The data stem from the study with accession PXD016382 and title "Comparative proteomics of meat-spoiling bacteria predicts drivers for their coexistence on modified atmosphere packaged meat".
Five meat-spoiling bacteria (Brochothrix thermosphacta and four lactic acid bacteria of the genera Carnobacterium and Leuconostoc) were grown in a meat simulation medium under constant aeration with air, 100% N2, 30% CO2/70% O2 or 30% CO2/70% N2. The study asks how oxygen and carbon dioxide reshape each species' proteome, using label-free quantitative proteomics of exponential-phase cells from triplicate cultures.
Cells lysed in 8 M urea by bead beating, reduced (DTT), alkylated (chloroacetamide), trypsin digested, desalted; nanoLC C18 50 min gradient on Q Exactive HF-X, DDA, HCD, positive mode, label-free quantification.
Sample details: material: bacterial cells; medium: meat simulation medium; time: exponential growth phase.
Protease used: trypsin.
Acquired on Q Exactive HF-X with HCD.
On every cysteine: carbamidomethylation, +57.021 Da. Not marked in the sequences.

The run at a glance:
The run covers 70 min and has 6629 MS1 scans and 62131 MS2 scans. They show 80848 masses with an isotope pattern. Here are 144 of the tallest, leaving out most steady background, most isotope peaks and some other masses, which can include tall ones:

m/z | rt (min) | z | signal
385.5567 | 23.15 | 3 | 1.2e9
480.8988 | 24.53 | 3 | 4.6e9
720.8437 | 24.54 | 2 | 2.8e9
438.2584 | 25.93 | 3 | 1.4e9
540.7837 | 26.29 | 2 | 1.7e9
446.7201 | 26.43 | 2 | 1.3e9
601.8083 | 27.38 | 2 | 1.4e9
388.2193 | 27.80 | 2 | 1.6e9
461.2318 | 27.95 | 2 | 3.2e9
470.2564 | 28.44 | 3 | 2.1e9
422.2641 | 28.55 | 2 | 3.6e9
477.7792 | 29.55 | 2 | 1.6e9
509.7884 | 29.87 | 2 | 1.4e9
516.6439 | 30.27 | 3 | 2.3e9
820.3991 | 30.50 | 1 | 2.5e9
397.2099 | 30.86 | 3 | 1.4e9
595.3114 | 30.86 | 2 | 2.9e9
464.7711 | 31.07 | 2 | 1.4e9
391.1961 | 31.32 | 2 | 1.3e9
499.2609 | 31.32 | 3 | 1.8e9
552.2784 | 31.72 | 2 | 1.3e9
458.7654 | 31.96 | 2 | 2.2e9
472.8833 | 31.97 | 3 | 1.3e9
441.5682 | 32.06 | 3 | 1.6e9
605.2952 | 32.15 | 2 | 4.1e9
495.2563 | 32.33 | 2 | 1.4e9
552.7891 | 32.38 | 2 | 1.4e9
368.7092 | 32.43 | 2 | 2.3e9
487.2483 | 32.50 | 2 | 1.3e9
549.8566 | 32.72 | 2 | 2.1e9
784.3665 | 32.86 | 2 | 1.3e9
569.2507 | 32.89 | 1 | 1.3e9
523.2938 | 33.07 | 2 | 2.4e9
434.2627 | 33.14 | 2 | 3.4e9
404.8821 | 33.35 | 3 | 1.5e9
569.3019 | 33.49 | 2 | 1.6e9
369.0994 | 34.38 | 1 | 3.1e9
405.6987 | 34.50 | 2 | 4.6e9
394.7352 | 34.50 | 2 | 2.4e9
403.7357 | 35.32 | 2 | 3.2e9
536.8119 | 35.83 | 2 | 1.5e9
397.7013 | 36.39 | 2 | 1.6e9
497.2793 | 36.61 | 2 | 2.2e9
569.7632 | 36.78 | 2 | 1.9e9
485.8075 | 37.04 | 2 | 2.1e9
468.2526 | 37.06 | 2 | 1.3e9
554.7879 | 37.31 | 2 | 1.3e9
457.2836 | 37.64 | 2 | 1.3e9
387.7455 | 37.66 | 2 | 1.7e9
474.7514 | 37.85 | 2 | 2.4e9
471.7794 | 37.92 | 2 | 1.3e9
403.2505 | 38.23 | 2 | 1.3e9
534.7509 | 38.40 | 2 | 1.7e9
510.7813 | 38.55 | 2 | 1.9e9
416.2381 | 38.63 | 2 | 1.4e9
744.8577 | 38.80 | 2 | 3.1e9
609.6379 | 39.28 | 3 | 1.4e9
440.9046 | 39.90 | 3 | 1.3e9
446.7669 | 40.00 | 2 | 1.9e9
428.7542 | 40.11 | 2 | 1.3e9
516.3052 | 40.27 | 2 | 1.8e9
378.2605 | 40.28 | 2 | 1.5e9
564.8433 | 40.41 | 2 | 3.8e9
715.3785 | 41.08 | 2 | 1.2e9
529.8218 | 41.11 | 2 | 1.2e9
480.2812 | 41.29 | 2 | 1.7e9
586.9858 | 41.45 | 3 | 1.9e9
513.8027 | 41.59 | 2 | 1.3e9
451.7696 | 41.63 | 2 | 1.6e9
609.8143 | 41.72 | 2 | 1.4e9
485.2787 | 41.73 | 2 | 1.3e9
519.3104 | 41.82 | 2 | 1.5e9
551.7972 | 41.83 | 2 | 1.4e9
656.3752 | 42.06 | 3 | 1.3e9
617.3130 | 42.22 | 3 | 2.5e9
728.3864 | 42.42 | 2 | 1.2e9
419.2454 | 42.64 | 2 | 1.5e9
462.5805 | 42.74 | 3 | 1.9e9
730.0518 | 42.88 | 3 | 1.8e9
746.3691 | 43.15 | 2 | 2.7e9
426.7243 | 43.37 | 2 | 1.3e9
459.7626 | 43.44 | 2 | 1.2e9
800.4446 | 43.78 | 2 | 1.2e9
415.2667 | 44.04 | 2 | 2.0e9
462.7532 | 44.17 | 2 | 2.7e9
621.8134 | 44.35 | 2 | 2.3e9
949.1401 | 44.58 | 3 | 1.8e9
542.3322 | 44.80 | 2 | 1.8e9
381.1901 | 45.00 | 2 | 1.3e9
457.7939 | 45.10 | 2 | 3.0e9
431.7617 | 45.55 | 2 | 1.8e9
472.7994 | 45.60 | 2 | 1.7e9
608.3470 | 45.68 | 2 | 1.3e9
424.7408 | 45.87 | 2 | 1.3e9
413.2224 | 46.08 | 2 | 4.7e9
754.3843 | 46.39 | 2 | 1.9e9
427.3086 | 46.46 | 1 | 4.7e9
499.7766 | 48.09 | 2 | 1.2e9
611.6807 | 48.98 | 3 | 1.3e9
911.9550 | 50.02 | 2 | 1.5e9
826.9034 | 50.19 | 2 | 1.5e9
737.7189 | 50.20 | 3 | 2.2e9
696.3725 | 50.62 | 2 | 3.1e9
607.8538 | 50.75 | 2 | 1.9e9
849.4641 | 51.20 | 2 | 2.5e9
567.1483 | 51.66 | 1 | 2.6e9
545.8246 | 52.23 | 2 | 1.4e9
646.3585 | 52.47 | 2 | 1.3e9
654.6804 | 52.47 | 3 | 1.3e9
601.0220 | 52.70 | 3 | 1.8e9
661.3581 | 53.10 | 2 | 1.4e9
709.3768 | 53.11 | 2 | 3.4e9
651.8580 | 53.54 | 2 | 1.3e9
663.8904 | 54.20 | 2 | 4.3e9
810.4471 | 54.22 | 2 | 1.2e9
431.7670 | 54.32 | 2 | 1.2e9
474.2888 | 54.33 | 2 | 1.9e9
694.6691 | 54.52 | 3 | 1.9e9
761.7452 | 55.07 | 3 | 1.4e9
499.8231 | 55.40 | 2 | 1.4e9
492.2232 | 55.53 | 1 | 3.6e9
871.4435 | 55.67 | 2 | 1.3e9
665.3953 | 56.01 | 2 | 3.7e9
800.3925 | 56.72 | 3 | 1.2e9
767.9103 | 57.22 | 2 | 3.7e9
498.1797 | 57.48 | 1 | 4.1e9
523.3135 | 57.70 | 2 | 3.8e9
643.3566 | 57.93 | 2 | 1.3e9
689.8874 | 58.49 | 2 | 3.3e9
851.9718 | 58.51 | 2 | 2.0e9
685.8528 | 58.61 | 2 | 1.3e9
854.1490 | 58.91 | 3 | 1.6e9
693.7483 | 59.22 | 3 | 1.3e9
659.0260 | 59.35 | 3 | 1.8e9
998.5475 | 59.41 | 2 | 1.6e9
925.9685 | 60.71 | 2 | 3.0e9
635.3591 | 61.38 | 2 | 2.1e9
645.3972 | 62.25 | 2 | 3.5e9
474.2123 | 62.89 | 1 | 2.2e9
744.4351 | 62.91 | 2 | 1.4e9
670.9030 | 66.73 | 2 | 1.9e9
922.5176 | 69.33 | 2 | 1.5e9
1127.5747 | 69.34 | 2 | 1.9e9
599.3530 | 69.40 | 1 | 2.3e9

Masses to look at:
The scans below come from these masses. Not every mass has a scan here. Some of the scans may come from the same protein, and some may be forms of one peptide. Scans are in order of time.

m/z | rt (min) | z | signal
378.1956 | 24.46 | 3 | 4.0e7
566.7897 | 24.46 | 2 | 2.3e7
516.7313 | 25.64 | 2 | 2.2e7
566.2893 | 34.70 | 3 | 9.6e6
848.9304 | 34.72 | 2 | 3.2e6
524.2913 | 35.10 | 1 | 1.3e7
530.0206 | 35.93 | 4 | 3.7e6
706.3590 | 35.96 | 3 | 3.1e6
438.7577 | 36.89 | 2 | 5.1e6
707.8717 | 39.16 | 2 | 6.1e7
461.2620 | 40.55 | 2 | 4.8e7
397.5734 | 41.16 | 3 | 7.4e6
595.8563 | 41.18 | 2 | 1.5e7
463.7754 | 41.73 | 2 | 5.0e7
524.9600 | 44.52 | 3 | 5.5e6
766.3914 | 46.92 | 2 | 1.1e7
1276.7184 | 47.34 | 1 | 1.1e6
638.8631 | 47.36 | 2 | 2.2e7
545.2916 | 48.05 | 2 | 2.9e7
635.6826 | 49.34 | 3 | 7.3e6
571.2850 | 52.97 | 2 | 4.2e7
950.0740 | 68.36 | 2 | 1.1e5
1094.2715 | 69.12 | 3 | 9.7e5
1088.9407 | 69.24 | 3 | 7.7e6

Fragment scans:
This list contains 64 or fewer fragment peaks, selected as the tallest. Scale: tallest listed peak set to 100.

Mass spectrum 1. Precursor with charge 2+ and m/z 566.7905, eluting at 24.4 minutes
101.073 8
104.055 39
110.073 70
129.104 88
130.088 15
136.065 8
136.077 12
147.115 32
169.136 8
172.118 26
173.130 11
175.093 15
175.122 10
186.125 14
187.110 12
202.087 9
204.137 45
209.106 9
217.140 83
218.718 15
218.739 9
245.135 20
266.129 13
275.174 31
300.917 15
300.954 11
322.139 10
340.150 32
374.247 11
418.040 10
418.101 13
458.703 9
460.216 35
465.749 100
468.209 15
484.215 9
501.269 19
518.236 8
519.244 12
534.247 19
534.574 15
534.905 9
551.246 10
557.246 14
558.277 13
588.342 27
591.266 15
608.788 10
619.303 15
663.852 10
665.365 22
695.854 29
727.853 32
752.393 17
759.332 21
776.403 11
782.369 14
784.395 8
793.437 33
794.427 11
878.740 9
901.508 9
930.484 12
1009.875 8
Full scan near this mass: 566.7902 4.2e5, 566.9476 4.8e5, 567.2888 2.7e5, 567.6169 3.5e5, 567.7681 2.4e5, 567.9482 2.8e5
Matched peaks:
* 101.073 = immonium Q
* 104.055 = immonium M
* 110.073 = immonium H
* 129.104 = y1-18
* 130.088 = y1-17
* 136.077 = immonium Y
* 147.115 = y1
* 175.093 = a2
* 186.125 = y2-18
* 187.110 = y2-17
* 204.137 = y2
* 209.106 = int. AH
* 266.129 = int. HQ
* 275.174 = y3
* 322.139 = b3-18
* 340.150 = b3
* 374.247 = y4
* 465.749 = y8^2+
* 468.209 = b4
* 501.269 = y9^2+
* 558.277 = precursor-17^2+
* 665.365 = y6
* 759.332 = b6
* 776.403 = y7-17
* 793.437 = y7
* 930.484 = y8
Peptide matches:
- MAHQYQVAGK (confident)

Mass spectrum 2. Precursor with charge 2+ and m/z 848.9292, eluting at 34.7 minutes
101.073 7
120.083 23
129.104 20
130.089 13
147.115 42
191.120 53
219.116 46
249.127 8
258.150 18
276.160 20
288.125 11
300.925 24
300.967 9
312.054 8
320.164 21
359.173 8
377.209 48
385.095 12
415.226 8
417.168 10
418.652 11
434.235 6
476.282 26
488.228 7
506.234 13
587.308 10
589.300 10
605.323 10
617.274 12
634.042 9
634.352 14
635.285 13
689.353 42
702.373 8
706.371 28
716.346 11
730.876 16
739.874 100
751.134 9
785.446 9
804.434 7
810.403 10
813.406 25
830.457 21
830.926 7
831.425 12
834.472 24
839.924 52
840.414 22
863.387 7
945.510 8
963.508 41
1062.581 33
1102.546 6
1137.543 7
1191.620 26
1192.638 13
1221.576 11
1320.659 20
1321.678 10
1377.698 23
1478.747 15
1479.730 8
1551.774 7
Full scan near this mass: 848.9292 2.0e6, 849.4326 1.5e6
Matched peaks:
* 120.083 = immonium F
* 129.104 = y1-18
* 130.089 = y1-17
* 147.115 = y1
* 191.120 = a2
* 219.116 = b2
* 249.127 = int. FT
* 258.150 = y2-18
* 276.160 = y2
* 288.125 = int. TGE
* 320.164 = b3
* 359.173 = b4-18
* 377.209 = y3
* 417.168 = int. TGEE
* 476.282 = y4
* 488.228 = b5-18
* 506.234 = b5
* 587.308 = y5-18
* 605.323 = y5
* 617.274 = b6-18
* 635.285 = b6
* 689.353 = y12^2+
* 706.371 = y6
* 716.346 = b7-18
* 730.876 = y13-18^2+
* 739.874 = y13^2+
* 813.406 = y14^2+
* 834.472 = y7
* 839.924 = precursor-18^2+
* 840.414 = precursor-17^2+
* 863.387 = b8
* 945.510 = y8-18
* 963.508 = y8
* 1062.581 = y9
* 1191.620 = y10
* 1221.576 = b11
* 1320.659 = y11
* 1377.698 = y12
* 1478.747 = y13
Peptide matches:
- AFTGEEVEKTEVTEK (confident)

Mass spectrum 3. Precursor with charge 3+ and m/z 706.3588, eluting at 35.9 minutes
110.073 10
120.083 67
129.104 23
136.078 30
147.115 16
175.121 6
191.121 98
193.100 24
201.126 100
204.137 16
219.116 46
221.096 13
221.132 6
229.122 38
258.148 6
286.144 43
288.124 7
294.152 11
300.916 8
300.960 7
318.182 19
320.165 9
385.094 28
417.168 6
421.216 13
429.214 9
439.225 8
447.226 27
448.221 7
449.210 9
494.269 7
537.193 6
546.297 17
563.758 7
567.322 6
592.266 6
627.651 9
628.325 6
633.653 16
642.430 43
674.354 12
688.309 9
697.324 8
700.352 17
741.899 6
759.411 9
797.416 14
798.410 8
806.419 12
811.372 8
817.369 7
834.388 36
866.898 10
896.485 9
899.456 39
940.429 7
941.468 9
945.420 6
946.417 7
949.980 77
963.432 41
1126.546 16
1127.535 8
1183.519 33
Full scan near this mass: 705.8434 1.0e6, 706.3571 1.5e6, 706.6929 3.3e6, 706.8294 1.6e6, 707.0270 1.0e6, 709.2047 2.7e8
Relative to scan 2, this peptide measures about 420.21 Da heavier. Shared peaks include scan 2's b2, b3 and y1. Shifted by that mass, divided by the ion's charge: that scan's y3 to 797.416 (y6 here), y4 to 896.485 (y7 here), y12^2+ to 899.456 (y15^2+ here), y13^2+ to 949.980 (y16^2+ here).
Matched peaks:
* 120.083 = immonium F
* 129.104 = y1-18
* 136.078 = immonium Y
* 147.115 = y1
* 191.121 = a2
* 201.126 = int. VT
* 219.116 = b2
* 258.148 = y2-18
* 288.124 = int. TGE
* 320.165 = b3
* 417.168 = int. TGEE
* 421.216 = y3-18
* 439.225 = y3
* 567.322 = y4
* 633.653 = y16^3+
* 700.352 = precursor-18^3+
* 741.899 = y12^2+
* 797.416 = y6
* 806.419 = y13^2+
* 896.485 = y7
* 899.456 = y15^2+
* 941.468 = y16-17^2+
* 949.980 = y16^2+
Peptide matches:
- AFTGEEVEKTEVTEKYEK (confident)
Probable co-eluting peptide: DLGYECQVENGK (2+), giving y2 204.137, b2 229.122, b3 286.144, y3 318.182, y4 447.226, b4 449.210, y5 546.297, y6 674.354, y7 834.388, y8 963.432, y10 1183.519

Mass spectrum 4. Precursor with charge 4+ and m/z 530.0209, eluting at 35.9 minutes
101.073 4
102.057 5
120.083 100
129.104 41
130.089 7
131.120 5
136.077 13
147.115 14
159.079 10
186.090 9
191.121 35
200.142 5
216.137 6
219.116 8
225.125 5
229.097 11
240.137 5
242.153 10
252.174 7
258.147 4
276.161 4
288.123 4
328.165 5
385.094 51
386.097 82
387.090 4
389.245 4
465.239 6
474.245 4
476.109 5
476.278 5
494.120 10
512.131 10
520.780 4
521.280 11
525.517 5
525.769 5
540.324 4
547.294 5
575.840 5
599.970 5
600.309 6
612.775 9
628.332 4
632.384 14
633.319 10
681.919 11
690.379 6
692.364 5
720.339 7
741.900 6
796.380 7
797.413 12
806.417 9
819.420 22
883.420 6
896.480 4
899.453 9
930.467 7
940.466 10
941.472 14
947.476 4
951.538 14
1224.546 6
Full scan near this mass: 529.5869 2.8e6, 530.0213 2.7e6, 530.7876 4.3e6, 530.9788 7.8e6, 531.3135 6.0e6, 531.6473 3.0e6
The same neutral mass as scan 3, in a different charge state and at about the same time. Recurring here: that scan's b2, y1, y6, y7, y12^2+, y13^2+ and y15^2+.
Matched peaks:
* 102.057 = immonium E
* 120.083 = immonium F
* 129.104 = y1-18
* 130.089 = y1-17
* 136.077 = immonium Y
* 147.115 = y1
* 191.121 = a2
* 219.116 = b2
* 258.147 = y2-18
* 276.161 = y2
* 288.123 = int. TGE
* 525.517 = precursor-18^4+
* 525.769 = precursor-17^4+
* 599.970 = y15^3+
* 600.309 = y15^3+ iso1
* 692.364 = y11^2+
* 741.900 = y12^2+
* 797.413 = y6
* 806.417 = y13^2+
* 896.480 = y7
* 899.453 = y15^2+
* 941.472 = y16-17^2+
Peptide matches:
- AFTGEEVEKTEVTEKYEK (confident)
Probable co-eluting peptide: IQESVDELK (2+), giving b2 242.153, y3 389.245, y6 690.379, y7 819.420, y8 947.476

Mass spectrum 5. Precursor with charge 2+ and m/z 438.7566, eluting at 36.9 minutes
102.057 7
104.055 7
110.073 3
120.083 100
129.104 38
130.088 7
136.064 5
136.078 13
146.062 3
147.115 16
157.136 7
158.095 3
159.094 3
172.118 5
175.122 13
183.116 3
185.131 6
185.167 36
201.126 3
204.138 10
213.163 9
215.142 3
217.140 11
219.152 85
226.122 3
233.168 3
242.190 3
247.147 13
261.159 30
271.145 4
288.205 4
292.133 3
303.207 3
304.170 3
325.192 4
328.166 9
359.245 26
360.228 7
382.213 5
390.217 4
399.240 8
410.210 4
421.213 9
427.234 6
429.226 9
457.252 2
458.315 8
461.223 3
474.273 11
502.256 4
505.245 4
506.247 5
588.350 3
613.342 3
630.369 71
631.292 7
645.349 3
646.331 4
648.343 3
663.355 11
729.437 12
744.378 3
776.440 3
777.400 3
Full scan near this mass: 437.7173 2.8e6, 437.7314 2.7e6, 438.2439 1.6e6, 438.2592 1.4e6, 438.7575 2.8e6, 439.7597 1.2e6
Matched peaks:
* 120.083 = immonium F
* 129.104 = y1-18
* 130.088 = y1-17
* 147.115 = y1
* 204.138 = y2
* 219.152 = a2
* 247.147 = b2
* 271.145 = int. GVN
* 303.207 = y3
* 304.170 = b3
* 328.166 = int. GVNG
* 360.228 = y4
* 457.252 = y5-17
* 474.273 = y5
* 613.342 = y7-17
* 630.369 = y7
* 729.437 = y8
Peptide matches:
- FVGVNGVGK (confident)

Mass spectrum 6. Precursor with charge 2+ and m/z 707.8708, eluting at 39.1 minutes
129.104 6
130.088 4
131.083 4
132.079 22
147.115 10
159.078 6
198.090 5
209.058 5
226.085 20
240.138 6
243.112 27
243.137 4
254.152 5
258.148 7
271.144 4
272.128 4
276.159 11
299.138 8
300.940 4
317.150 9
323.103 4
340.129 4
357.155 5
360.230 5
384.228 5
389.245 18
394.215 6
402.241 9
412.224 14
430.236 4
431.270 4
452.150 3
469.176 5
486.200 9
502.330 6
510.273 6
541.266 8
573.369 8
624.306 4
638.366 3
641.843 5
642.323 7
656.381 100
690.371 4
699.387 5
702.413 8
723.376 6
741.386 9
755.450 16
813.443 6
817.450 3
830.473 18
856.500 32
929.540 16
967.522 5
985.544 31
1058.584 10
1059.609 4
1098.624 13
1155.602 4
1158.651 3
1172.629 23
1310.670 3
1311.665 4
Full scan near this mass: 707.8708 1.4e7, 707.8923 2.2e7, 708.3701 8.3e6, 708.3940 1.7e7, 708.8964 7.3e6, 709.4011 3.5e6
Matched peaks:
* 129.104 = y1-18
* 130.088 = y1-17
* 147.115 = y1
* 226.085 = b2-17
* 243.112 = b2
* 258.148 = y2-18
* 276.159 = y2
* 340.129 = b3-17
* 357.155 = b3
* 389.245 = y3
* 469.176 = b4-17
* 486.200 = b4
* 502.330 = y4
* 573.369 = y5
* 641.843 = y11-18^2+
* 702.413 = y6
* 813.443 = y7-17
* 830.473 = y7
* 929.540 = y8
* 1058.584 = y9
* 1155.602 = y10-17
* 1172.629 = y10
Peptide matches:
- NQNEVQEAIIEK (confident)
Probable co-eluting peptide: GTGTLETVPGAAGGVK (2+), giving b2 159.078, b4 317.150, y4 360.230, b5 430.236, y5 431.270, y8 656.381, y9 755.450, y10 856.500, y11 985.544, y12 1098.624

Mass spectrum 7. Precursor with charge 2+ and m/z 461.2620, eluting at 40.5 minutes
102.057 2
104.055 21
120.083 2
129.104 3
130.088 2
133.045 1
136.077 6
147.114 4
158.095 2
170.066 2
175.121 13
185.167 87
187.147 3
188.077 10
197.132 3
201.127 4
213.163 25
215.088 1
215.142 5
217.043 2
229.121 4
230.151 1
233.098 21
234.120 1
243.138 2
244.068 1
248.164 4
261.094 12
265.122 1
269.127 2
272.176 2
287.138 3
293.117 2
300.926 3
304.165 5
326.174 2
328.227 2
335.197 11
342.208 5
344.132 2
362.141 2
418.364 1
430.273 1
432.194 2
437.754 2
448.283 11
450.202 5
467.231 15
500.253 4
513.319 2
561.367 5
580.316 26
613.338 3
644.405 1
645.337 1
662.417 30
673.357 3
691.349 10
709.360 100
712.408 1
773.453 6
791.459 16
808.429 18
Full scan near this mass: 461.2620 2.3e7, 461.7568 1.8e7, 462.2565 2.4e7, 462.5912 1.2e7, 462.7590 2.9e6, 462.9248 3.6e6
Matched peaks:
* 102.057 = immonium E
* 136.077 = immonium Y
* 158.095 = y1-17
* 175.121 = y1
* 185.167 = a2
* 201.127 = int. VE-28
* 213.163 = b2
* 215.142 = int. EL-28
* 229.121 = int. VE
* 243.138 = int. EL
* 265.122 = int. YE-28
* 287.138 = y2-17
* 293.117 = int. YE
* 304.165 = y2
* 342.208 = b3
* 450.202 = y3-17
* 467.231 = y3
* 580.316 = y4
* 691.349 = y5-18
* 709.360 = y5
* 808.429 = y6
Peptide matches:
- LVELYER (confident)
Probable co-eluting peptide: METILSTK (2+), giving y1 147.114, y2 248.164, b2 261.094, y3 335.197, b3 362.141, y4 448.283, y5 561.367, y6 662.417, y7 791.459

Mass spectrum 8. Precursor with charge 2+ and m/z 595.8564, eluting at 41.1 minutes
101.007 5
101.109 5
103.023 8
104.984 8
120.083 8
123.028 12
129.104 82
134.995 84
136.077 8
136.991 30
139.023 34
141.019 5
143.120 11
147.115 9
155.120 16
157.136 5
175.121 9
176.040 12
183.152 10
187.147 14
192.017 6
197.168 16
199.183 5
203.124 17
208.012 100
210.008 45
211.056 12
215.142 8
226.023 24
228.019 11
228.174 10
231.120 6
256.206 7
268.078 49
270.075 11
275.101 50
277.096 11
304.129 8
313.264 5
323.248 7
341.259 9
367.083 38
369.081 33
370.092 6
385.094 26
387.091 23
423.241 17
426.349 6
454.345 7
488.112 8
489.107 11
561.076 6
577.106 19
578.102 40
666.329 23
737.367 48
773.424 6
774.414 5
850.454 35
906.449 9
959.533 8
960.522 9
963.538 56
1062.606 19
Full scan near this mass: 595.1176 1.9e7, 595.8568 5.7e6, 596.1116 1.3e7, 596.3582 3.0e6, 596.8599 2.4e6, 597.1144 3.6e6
Matched peaks:
* 101.109 = a1
* 120.083 = immonium F
* 175.121 = y1
* 228.174 = b2
* 313.264 = a3
* 323.248 = b3-18
* 341.259 = b3
* 423.241 = y3
* 426.349 = a4
* 454.345 = b4
* 666.329 = y6
* 737.367 = y7
* 850.454 = y8
* 963.538 = y9
* 1062.606 = y10
Peptide matches:
- KVLLAAGDTFR (confident)

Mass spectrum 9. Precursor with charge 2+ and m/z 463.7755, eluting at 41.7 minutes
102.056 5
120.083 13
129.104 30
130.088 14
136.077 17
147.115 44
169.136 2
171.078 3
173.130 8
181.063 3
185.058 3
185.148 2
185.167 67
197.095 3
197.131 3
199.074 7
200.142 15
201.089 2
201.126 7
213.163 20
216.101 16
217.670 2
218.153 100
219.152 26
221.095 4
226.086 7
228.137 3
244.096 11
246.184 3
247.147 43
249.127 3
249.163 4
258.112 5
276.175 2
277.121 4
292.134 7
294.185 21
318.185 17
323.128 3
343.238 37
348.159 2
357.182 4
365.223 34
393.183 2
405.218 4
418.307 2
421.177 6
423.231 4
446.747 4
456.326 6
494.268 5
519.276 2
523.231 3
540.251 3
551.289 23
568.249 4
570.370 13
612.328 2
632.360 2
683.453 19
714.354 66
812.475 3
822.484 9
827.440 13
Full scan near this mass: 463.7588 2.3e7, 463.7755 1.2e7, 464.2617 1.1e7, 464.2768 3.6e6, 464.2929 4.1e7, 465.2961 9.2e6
Matched peaks:
* 102.056 = immonium E
* 129.104 = y1-18
* 130.088 = y1-17
* 147.115 = y1
* 216.101 = a2
* 226.086 = b2-18
* 244.096 = b2
* 246.184 = y2
* 343.238 = y3
* 357.182 = b3
* 456.326 = y4
* 570.370 = y5
* 683.453 = y6
Peptide matches:
- NELNIPVK (confident)

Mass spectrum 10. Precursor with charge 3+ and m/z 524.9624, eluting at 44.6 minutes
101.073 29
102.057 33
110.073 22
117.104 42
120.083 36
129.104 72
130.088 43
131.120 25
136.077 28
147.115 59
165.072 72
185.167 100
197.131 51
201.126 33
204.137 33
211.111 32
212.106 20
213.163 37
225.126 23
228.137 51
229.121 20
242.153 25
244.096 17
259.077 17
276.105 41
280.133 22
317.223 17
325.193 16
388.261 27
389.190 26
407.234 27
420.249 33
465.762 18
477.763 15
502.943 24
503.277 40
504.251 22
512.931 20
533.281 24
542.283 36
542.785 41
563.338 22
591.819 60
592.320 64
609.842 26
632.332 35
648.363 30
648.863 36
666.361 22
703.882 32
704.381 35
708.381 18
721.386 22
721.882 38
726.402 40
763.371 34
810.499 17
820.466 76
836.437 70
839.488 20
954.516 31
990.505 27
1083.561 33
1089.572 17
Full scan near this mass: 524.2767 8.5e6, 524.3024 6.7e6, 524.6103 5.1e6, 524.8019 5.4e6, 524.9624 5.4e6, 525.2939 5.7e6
Matched peaks:
* 101.073 = immonium Q
* 102.057 = immonium E
* 129.104 = y1-18
* 130.088 = y1-17
* 147.115 = y1
* 225.126 = b2-17
* 242.153 = b2
* 632.332 = y5
* 666.361 = y11^2+
* 721.386 = y12-18^2+
* 721.882 = y12-17^2+
* 763.371 = y6
* 810.499 = b7
* 990.505 = y8
* 1089.572 = y9
Peptide matches:
- LQNKVNLMNELEK (fairly confident)

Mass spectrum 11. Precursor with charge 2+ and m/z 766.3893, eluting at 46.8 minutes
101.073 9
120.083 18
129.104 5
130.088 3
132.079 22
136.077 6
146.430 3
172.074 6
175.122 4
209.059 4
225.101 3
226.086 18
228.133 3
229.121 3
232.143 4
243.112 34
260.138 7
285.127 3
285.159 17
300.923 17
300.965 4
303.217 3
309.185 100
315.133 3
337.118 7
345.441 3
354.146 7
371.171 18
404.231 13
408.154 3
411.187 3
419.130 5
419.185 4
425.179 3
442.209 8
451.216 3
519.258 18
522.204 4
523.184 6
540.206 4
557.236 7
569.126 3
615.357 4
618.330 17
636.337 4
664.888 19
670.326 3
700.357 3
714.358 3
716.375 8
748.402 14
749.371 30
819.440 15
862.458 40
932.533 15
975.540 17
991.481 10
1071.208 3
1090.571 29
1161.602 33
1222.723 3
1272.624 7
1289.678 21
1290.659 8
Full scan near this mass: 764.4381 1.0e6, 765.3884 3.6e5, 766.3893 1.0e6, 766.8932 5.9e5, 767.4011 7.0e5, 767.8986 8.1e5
Matched peaks:
* 101.073 = immonium Q
* 175.122 = y1
* 225.101 = b2-18
* 226.086 = b2-17
* 229.121 = int. DI
* 232.143 = y2
* 243.112 = b2
* 315.133 = int. QAD
* 354.146 = b3-17
* 371.171 = b3
* 404.231 = y4
* 425.179 = b4-17
* 442.209 = b4
* 519.258 = y5
* 540.206 = b5-17
* 557.236 = b5
* 618.330 = y6
* 636.337 = y12-18^2+
* 670.326 = b6
* 700.357 = y13-18^2+
* 749.371 = y7
* 862.458 = y8
* 975.540 = y9
* 1090.571 = y10
* 1161.602 = y11
* 1272.624 = y12-17
* 1289.678 = y12
Peptide matches:
- NQQADILMVDTAGR (confident)

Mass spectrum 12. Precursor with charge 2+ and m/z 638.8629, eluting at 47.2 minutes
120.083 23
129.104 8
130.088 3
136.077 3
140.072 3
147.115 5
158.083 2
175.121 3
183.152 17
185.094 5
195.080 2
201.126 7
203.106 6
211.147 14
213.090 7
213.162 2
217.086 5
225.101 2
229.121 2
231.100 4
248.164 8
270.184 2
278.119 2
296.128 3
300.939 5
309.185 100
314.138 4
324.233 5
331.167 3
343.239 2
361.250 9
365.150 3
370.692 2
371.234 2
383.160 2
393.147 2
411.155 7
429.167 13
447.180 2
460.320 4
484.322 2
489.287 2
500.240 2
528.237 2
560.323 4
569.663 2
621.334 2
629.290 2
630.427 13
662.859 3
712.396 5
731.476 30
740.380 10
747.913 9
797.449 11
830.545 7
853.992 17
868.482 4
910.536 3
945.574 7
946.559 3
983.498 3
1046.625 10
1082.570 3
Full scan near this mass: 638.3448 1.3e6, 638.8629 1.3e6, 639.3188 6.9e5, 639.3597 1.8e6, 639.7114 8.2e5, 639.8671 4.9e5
Matched peaks:
* 129.104 = y1-18
* 130.088 = y1-17
* 147.115 = y1
* 203.106 = a2
* 213.090 = b2-18
* 231.100 = b2
* 248.164 = y2
* 270.184 = int. GLV
* 314.138 = b3-18
* 343.239 = y3-18
* 361.250 = y3
* 371.234 = int. VTGL
* 429.167 = b4-18
* 447.180 = b4
* 460.320 = y4
* 528.237 = b5-18
* 629.290 = b6-18
* 630.427 = y6
* 731.476 = y7
* 830.545 = y8
* 945.574 = y9
* 1046.625 = y10
Peptide matches:
- ETTDVTGLVLTK (confident)

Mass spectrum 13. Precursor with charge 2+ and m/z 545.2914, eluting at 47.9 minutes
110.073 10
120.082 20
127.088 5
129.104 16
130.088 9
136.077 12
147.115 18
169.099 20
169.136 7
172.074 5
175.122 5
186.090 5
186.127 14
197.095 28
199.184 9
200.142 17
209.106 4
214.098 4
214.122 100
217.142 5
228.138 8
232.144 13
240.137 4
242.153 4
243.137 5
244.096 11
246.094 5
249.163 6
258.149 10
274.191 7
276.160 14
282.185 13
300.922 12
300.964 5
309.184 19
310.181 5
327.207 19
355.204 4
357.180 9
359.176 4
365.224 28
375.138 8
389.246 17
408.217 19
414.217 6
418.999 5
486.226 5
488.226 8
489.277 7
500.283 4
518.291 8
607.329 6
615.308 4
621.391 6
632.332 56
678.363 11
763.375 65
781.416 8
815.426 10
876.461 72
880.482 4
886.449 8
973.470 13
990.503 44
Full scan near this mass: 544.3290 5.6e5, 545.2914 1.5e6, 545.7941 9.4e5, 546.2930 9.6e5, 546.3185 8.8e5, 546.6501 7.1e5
Relative to scan 10, this peptide measures about 483.30 Da lighter. Recurring here: scan 10's y1, y5, y6 and y8. Moved by the same mass: scan 10's b7 to 327.207 (b3 here).
Matched peaks:
* 129.104 = y1-18
* 130.088 = y1-17
* 147.115 = y1
* 186.127 = a2
* 197.095 = b2-17
* 200.142 = int. NL-28
* 214.122 = b2
* 228.138 = int. NL
* 243.137 = int. EL
* 244.096 = int. NE
* 246.094 = int. MN
* 258.149 = y2-18
* 276.160 = y2
* 310.181 = b3-17
* 327.207 = b3
* 357.180 = int. NEL
* 375.138 = int. MNE
* 389.246 = y3
* 486.226 = int. NELE
* 488.226 = int. LMNE
* 500.283 = y4-18
* 518.291 = y4
* 615.308 = y5-17
* 632.332 = y5
* 763.375 = y6
* 876.461 = y7
* 973.470 = y8-17
* 990.503 = y8
Peptide matches:
- VNLMNELEK (confident)

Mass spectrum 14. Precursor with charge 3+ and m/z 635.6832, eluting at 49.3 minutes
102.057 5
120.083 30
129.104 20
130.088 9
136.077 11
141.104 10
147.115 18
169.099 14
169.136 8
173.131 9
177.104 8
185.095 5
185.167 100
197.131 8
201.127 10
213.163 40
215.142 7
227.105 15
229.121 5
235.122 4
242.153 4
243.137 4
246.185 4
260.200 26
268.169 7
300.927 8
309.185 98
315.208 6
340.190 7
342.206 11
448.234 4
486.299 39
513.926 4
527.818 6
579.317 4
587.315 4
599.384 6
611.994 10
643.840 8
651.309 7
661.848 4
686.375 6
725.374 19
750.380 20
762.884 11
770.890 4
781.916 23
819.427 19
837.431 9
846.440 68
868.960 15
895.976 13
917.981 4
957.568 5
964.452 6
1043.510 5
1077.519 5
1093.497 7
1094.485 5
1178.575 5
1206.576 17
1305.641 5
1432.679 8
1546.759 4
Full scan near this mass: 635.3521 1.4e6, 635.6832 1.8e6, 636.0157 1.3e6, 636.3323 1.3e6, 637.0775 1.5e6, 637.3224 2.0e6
Matched peaks:
* 102.057 = immonium E
* 129.104 = y1-18
* 130.088 = y1-17
* 136.077 = immonium Y
* 147.115 = y1
* 185.167 = a2
* 201.127 = int. VE-28
* 213.163 = b2
* 215.142 = int. EL-28
* 227.105 = int. PE
* 229.121 = int. VE
* 243.137 = int. EL
* 260.200 = y2
* 340.190 = int. EIP
* 342.206 = b3
* 486.299 = y4
* 579.317 = y10^2+
* 599.384 = y5
* 643.840 = y11^2+
* 725.374 = y12^2+
* 781.916 = y13^2+
* 837.431 = y14-18^2+
* 846.440 = y14^2+
* 895.976 = y15^2+
* 1305.641 = b11
Peptide matches:
- LVELYERGDTEIPEIK as its M+1 isotope (confident)

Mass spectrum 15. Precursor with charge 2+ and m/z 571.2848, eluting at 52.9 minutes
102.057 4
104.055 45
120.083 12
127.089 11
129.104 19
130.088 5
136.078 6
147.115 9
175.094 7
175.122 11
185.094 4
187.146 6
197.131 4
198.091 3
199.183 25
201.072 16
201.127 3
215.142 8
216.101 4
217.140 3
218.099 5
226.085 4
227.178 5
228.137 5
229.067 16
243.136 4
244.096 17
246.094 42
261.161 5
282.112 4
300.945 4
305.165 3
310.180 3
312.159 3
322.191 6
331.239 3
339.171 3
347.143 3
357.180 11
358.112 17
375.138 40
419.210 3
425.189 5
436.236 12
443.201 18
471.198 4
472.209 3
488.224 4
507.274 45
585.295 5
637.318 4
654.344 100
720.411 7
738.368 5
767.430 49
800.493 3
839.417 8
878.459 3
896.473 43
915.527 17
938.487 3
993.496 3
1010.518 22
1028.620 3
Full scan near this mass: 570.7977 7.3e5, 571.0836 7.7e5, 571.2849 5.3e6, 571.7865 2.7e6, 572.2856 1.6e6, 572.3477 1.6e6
Matched peaks:
* 102.057 = immonium E
* 104.055 = immonium M
* 120.083 = immonium F
* 175.122 = y1
* 215.142 = int. EL-28
* 216.101 = int. NE-28
* 218.099 = a2
* 226.085 = int. NE-18
* 229.067 = b2-17
* 243.136 = int. EL
* 244.096 = int. NE
* 246.094 = b2
* 261.161 = int. LF
* 305.165 = y2-17
* 322.191 = y2
* 339.171 = int. NEL-18
* 347.143 = a3
* 357.180 = int. NEL
* 358.112 = b3-17
* 375.138 = b3
* 419.210 = y3-17
* 436.236 = y3
* 471.198 = b4-17
* 488.224 = b4
* 507.274 = y4
* 637.318 = y5-17
* 654.344 = y5
* 767.430 = y6
* 878.459 = y7-18
* 896.473 = y7
* 993.496 = y8-17
* 1010.518 = y8
Peptide matches:
- MNELFANFR (confident)

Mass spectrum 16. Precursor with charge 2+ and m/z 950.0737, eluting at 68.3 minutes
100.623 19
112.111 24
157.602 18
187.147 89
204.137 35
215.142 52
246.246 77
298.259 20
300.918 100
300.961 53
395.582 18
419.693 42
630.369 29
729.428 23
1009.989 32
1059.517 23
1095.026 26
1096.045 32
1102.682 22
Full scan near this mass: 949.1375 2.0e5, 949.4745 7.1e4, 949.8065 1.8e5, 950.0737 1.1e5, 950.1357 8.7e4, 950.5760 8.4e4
Matched peaks:
* 204.137 = y2
* 630.369 = y7
* 729.428 = y8
* 1102.682 = y11
Peptide matches:
- LNPTGLTVILFVGVNGVGK as its M+1 isotope (tentative)

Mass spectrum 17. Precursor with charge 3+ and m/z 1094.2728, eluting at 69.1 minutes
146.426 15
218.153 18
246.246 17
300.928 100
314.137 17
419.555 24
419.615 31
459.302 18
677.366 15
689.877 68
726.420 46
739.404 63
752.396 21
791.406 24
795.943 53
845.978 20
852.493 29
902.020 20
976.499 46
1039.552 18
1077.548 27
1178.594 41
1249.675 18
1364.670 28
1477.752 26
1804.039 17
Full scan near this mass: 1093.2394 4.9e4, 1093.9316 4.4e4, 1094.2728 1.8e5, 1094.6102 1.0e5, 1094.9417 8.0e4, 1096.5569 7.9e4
Matched peaks:
* 218.153 = y2
* 314.137 = int. PDT
* 459.302 = y4
* 677.366 = y6
* 689.877 = b12^2+
* 726.420 = b6
* 739.404 = b13^2+
* 791.406 = y7
* 795.943 = b14^2+
* 852.493 = b15^2+
* 902.020 = b16^2+
* 976.499 = y9
* 1039.552 = b9
* 1077.548 = y10
* 1178.594 = y11
* 1249.675 = b11
* 1364.670 = y13
* 1477.752 = y14
Peptide matches:
- VIDRELPDTPLEVLLVLDATTGQNAM[Oxidation]LQAK as its M+1 isotope (confident)

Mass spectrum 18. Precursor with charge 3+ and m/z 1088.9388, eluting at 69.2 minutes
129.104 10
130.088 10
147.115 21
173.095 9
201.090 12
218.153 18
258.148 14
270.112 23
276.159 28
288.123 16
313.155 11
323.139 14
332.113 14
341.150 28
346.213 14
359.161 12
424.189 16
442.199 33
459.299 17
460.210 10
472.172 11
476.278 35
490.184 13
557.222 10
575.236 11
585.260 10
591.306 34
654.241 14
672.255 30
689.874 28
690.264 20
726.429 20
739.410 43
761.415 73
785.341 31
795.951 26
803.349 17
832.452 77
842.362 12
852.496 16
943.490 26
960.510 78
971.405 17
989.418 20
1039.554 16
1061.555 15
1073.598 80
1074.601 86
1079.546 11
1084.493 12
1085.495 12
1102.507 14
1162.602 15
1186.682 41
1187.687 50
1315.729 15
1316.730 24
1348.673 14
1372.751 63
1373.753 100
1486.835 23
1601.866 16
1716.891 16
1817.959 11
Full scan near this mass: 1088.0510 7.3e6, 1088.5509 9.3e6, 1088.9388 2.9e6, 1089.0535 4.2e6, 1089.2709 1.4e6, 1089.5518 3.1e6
Matched peaks:
* 129.104 = y1-18
* 130.088 = y1-17
* 147.115 = y1
* 218.153 = y2
* 270.112 = int. DAT-18
* 288.123 = int. DAT
* 346.213 = y3
* 459.299 = y4
* 689.874 = b12^2+
* 726.429 = b6
* 739.410 = b13^2+
* 795.951 = b14^2+
* 852.496 = b15^2+
* 960.510 = y9
* 1039.554 = b9
* 1061.555 = y10
* 1162.602 = y11
* 1348.673 = y13
Peptide matches:
- VIDRELPDTPLEVLLVLDATTGQNAMLQAK as its M+1 isotope (fairly confident)

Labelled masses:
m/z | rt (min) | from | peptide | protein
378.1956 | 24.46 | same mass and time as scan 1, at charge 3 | MAHQYQVAGK | ftsY
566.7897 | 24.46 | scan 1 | MAHQYQVAGK | ftsY
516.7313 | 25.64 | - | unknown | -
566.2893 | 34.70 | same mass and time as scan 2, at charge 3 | AFTGEEVEKTEVTEK | ftsY
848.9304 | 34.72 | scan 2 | AFTGEEVEKTEVTEK | ftsY
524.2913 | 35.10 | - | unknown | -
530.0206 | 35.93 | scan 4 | AFTGEEVEKTEVTEKYEK | ftsY
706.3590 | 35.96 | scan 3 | AFTGEEVEKTEVTEKYEK | ftsY
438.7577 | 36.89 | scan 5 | FVGVNGVGK | ftsY
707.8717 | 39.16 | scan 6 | NQNEVQEAIIEK | ftsY
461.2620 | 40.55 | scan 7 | LVELYER | ftsY
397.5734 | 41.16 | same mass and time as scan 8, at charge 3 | KVLLAAGDTFR | ftsY
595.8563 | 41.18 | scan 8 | KVLLAAGDTFR | ftsY
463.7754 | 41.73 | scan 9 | NELNIPVK | ftsY
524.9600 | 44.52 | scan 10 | LQNKVNLMNELEK | ftsY
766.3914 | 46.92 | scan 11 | NQQADILMVDTAGR | ftsY
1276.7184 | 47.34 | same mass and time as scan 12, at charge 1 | ETTDVTGLVLTK | ftsY
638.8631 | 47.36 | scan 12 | ETTDVTGLVLTK | ftsY
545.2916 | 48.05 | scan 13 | VNLMNELEK | ftsY
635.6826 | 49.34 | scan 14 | LVELYERGDTEIPEIK as its M+1 isotope | ftsY
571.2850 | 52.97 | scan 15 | MNELFANFR | ftsY
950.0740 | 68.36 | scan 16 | LNPTGLTVILFVGVNGVGK as its M+1 isotope (uncertain) | ftsY, if the peptide is right
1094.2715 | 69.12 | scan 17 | VIDRELPDTPLEVLLVLDATTGQNAM[Oxidation]LQAK as its M+1 isotope | ftsY
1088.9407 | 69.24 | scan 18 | VIDRELPDTPLEVLLVLDATTGQNAMLQAK as its M+1 isotope | ftsY

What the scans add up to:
- Scans 1, 2, 3, 4, 5, 6, 7, 8, 9, 10, 11, 12, 13, 14, 15, 17 and 18: 15 peptides of Signal recognition particle receptor FtsY (ftsY, A0AAW9JYK7). These scans cover residues 10-27, 40-48, 90-117, 128-136, 143-163, 203-229, 233-262, 266-277 and 292-299 of its 331 residues. Scan 16 may belong here too.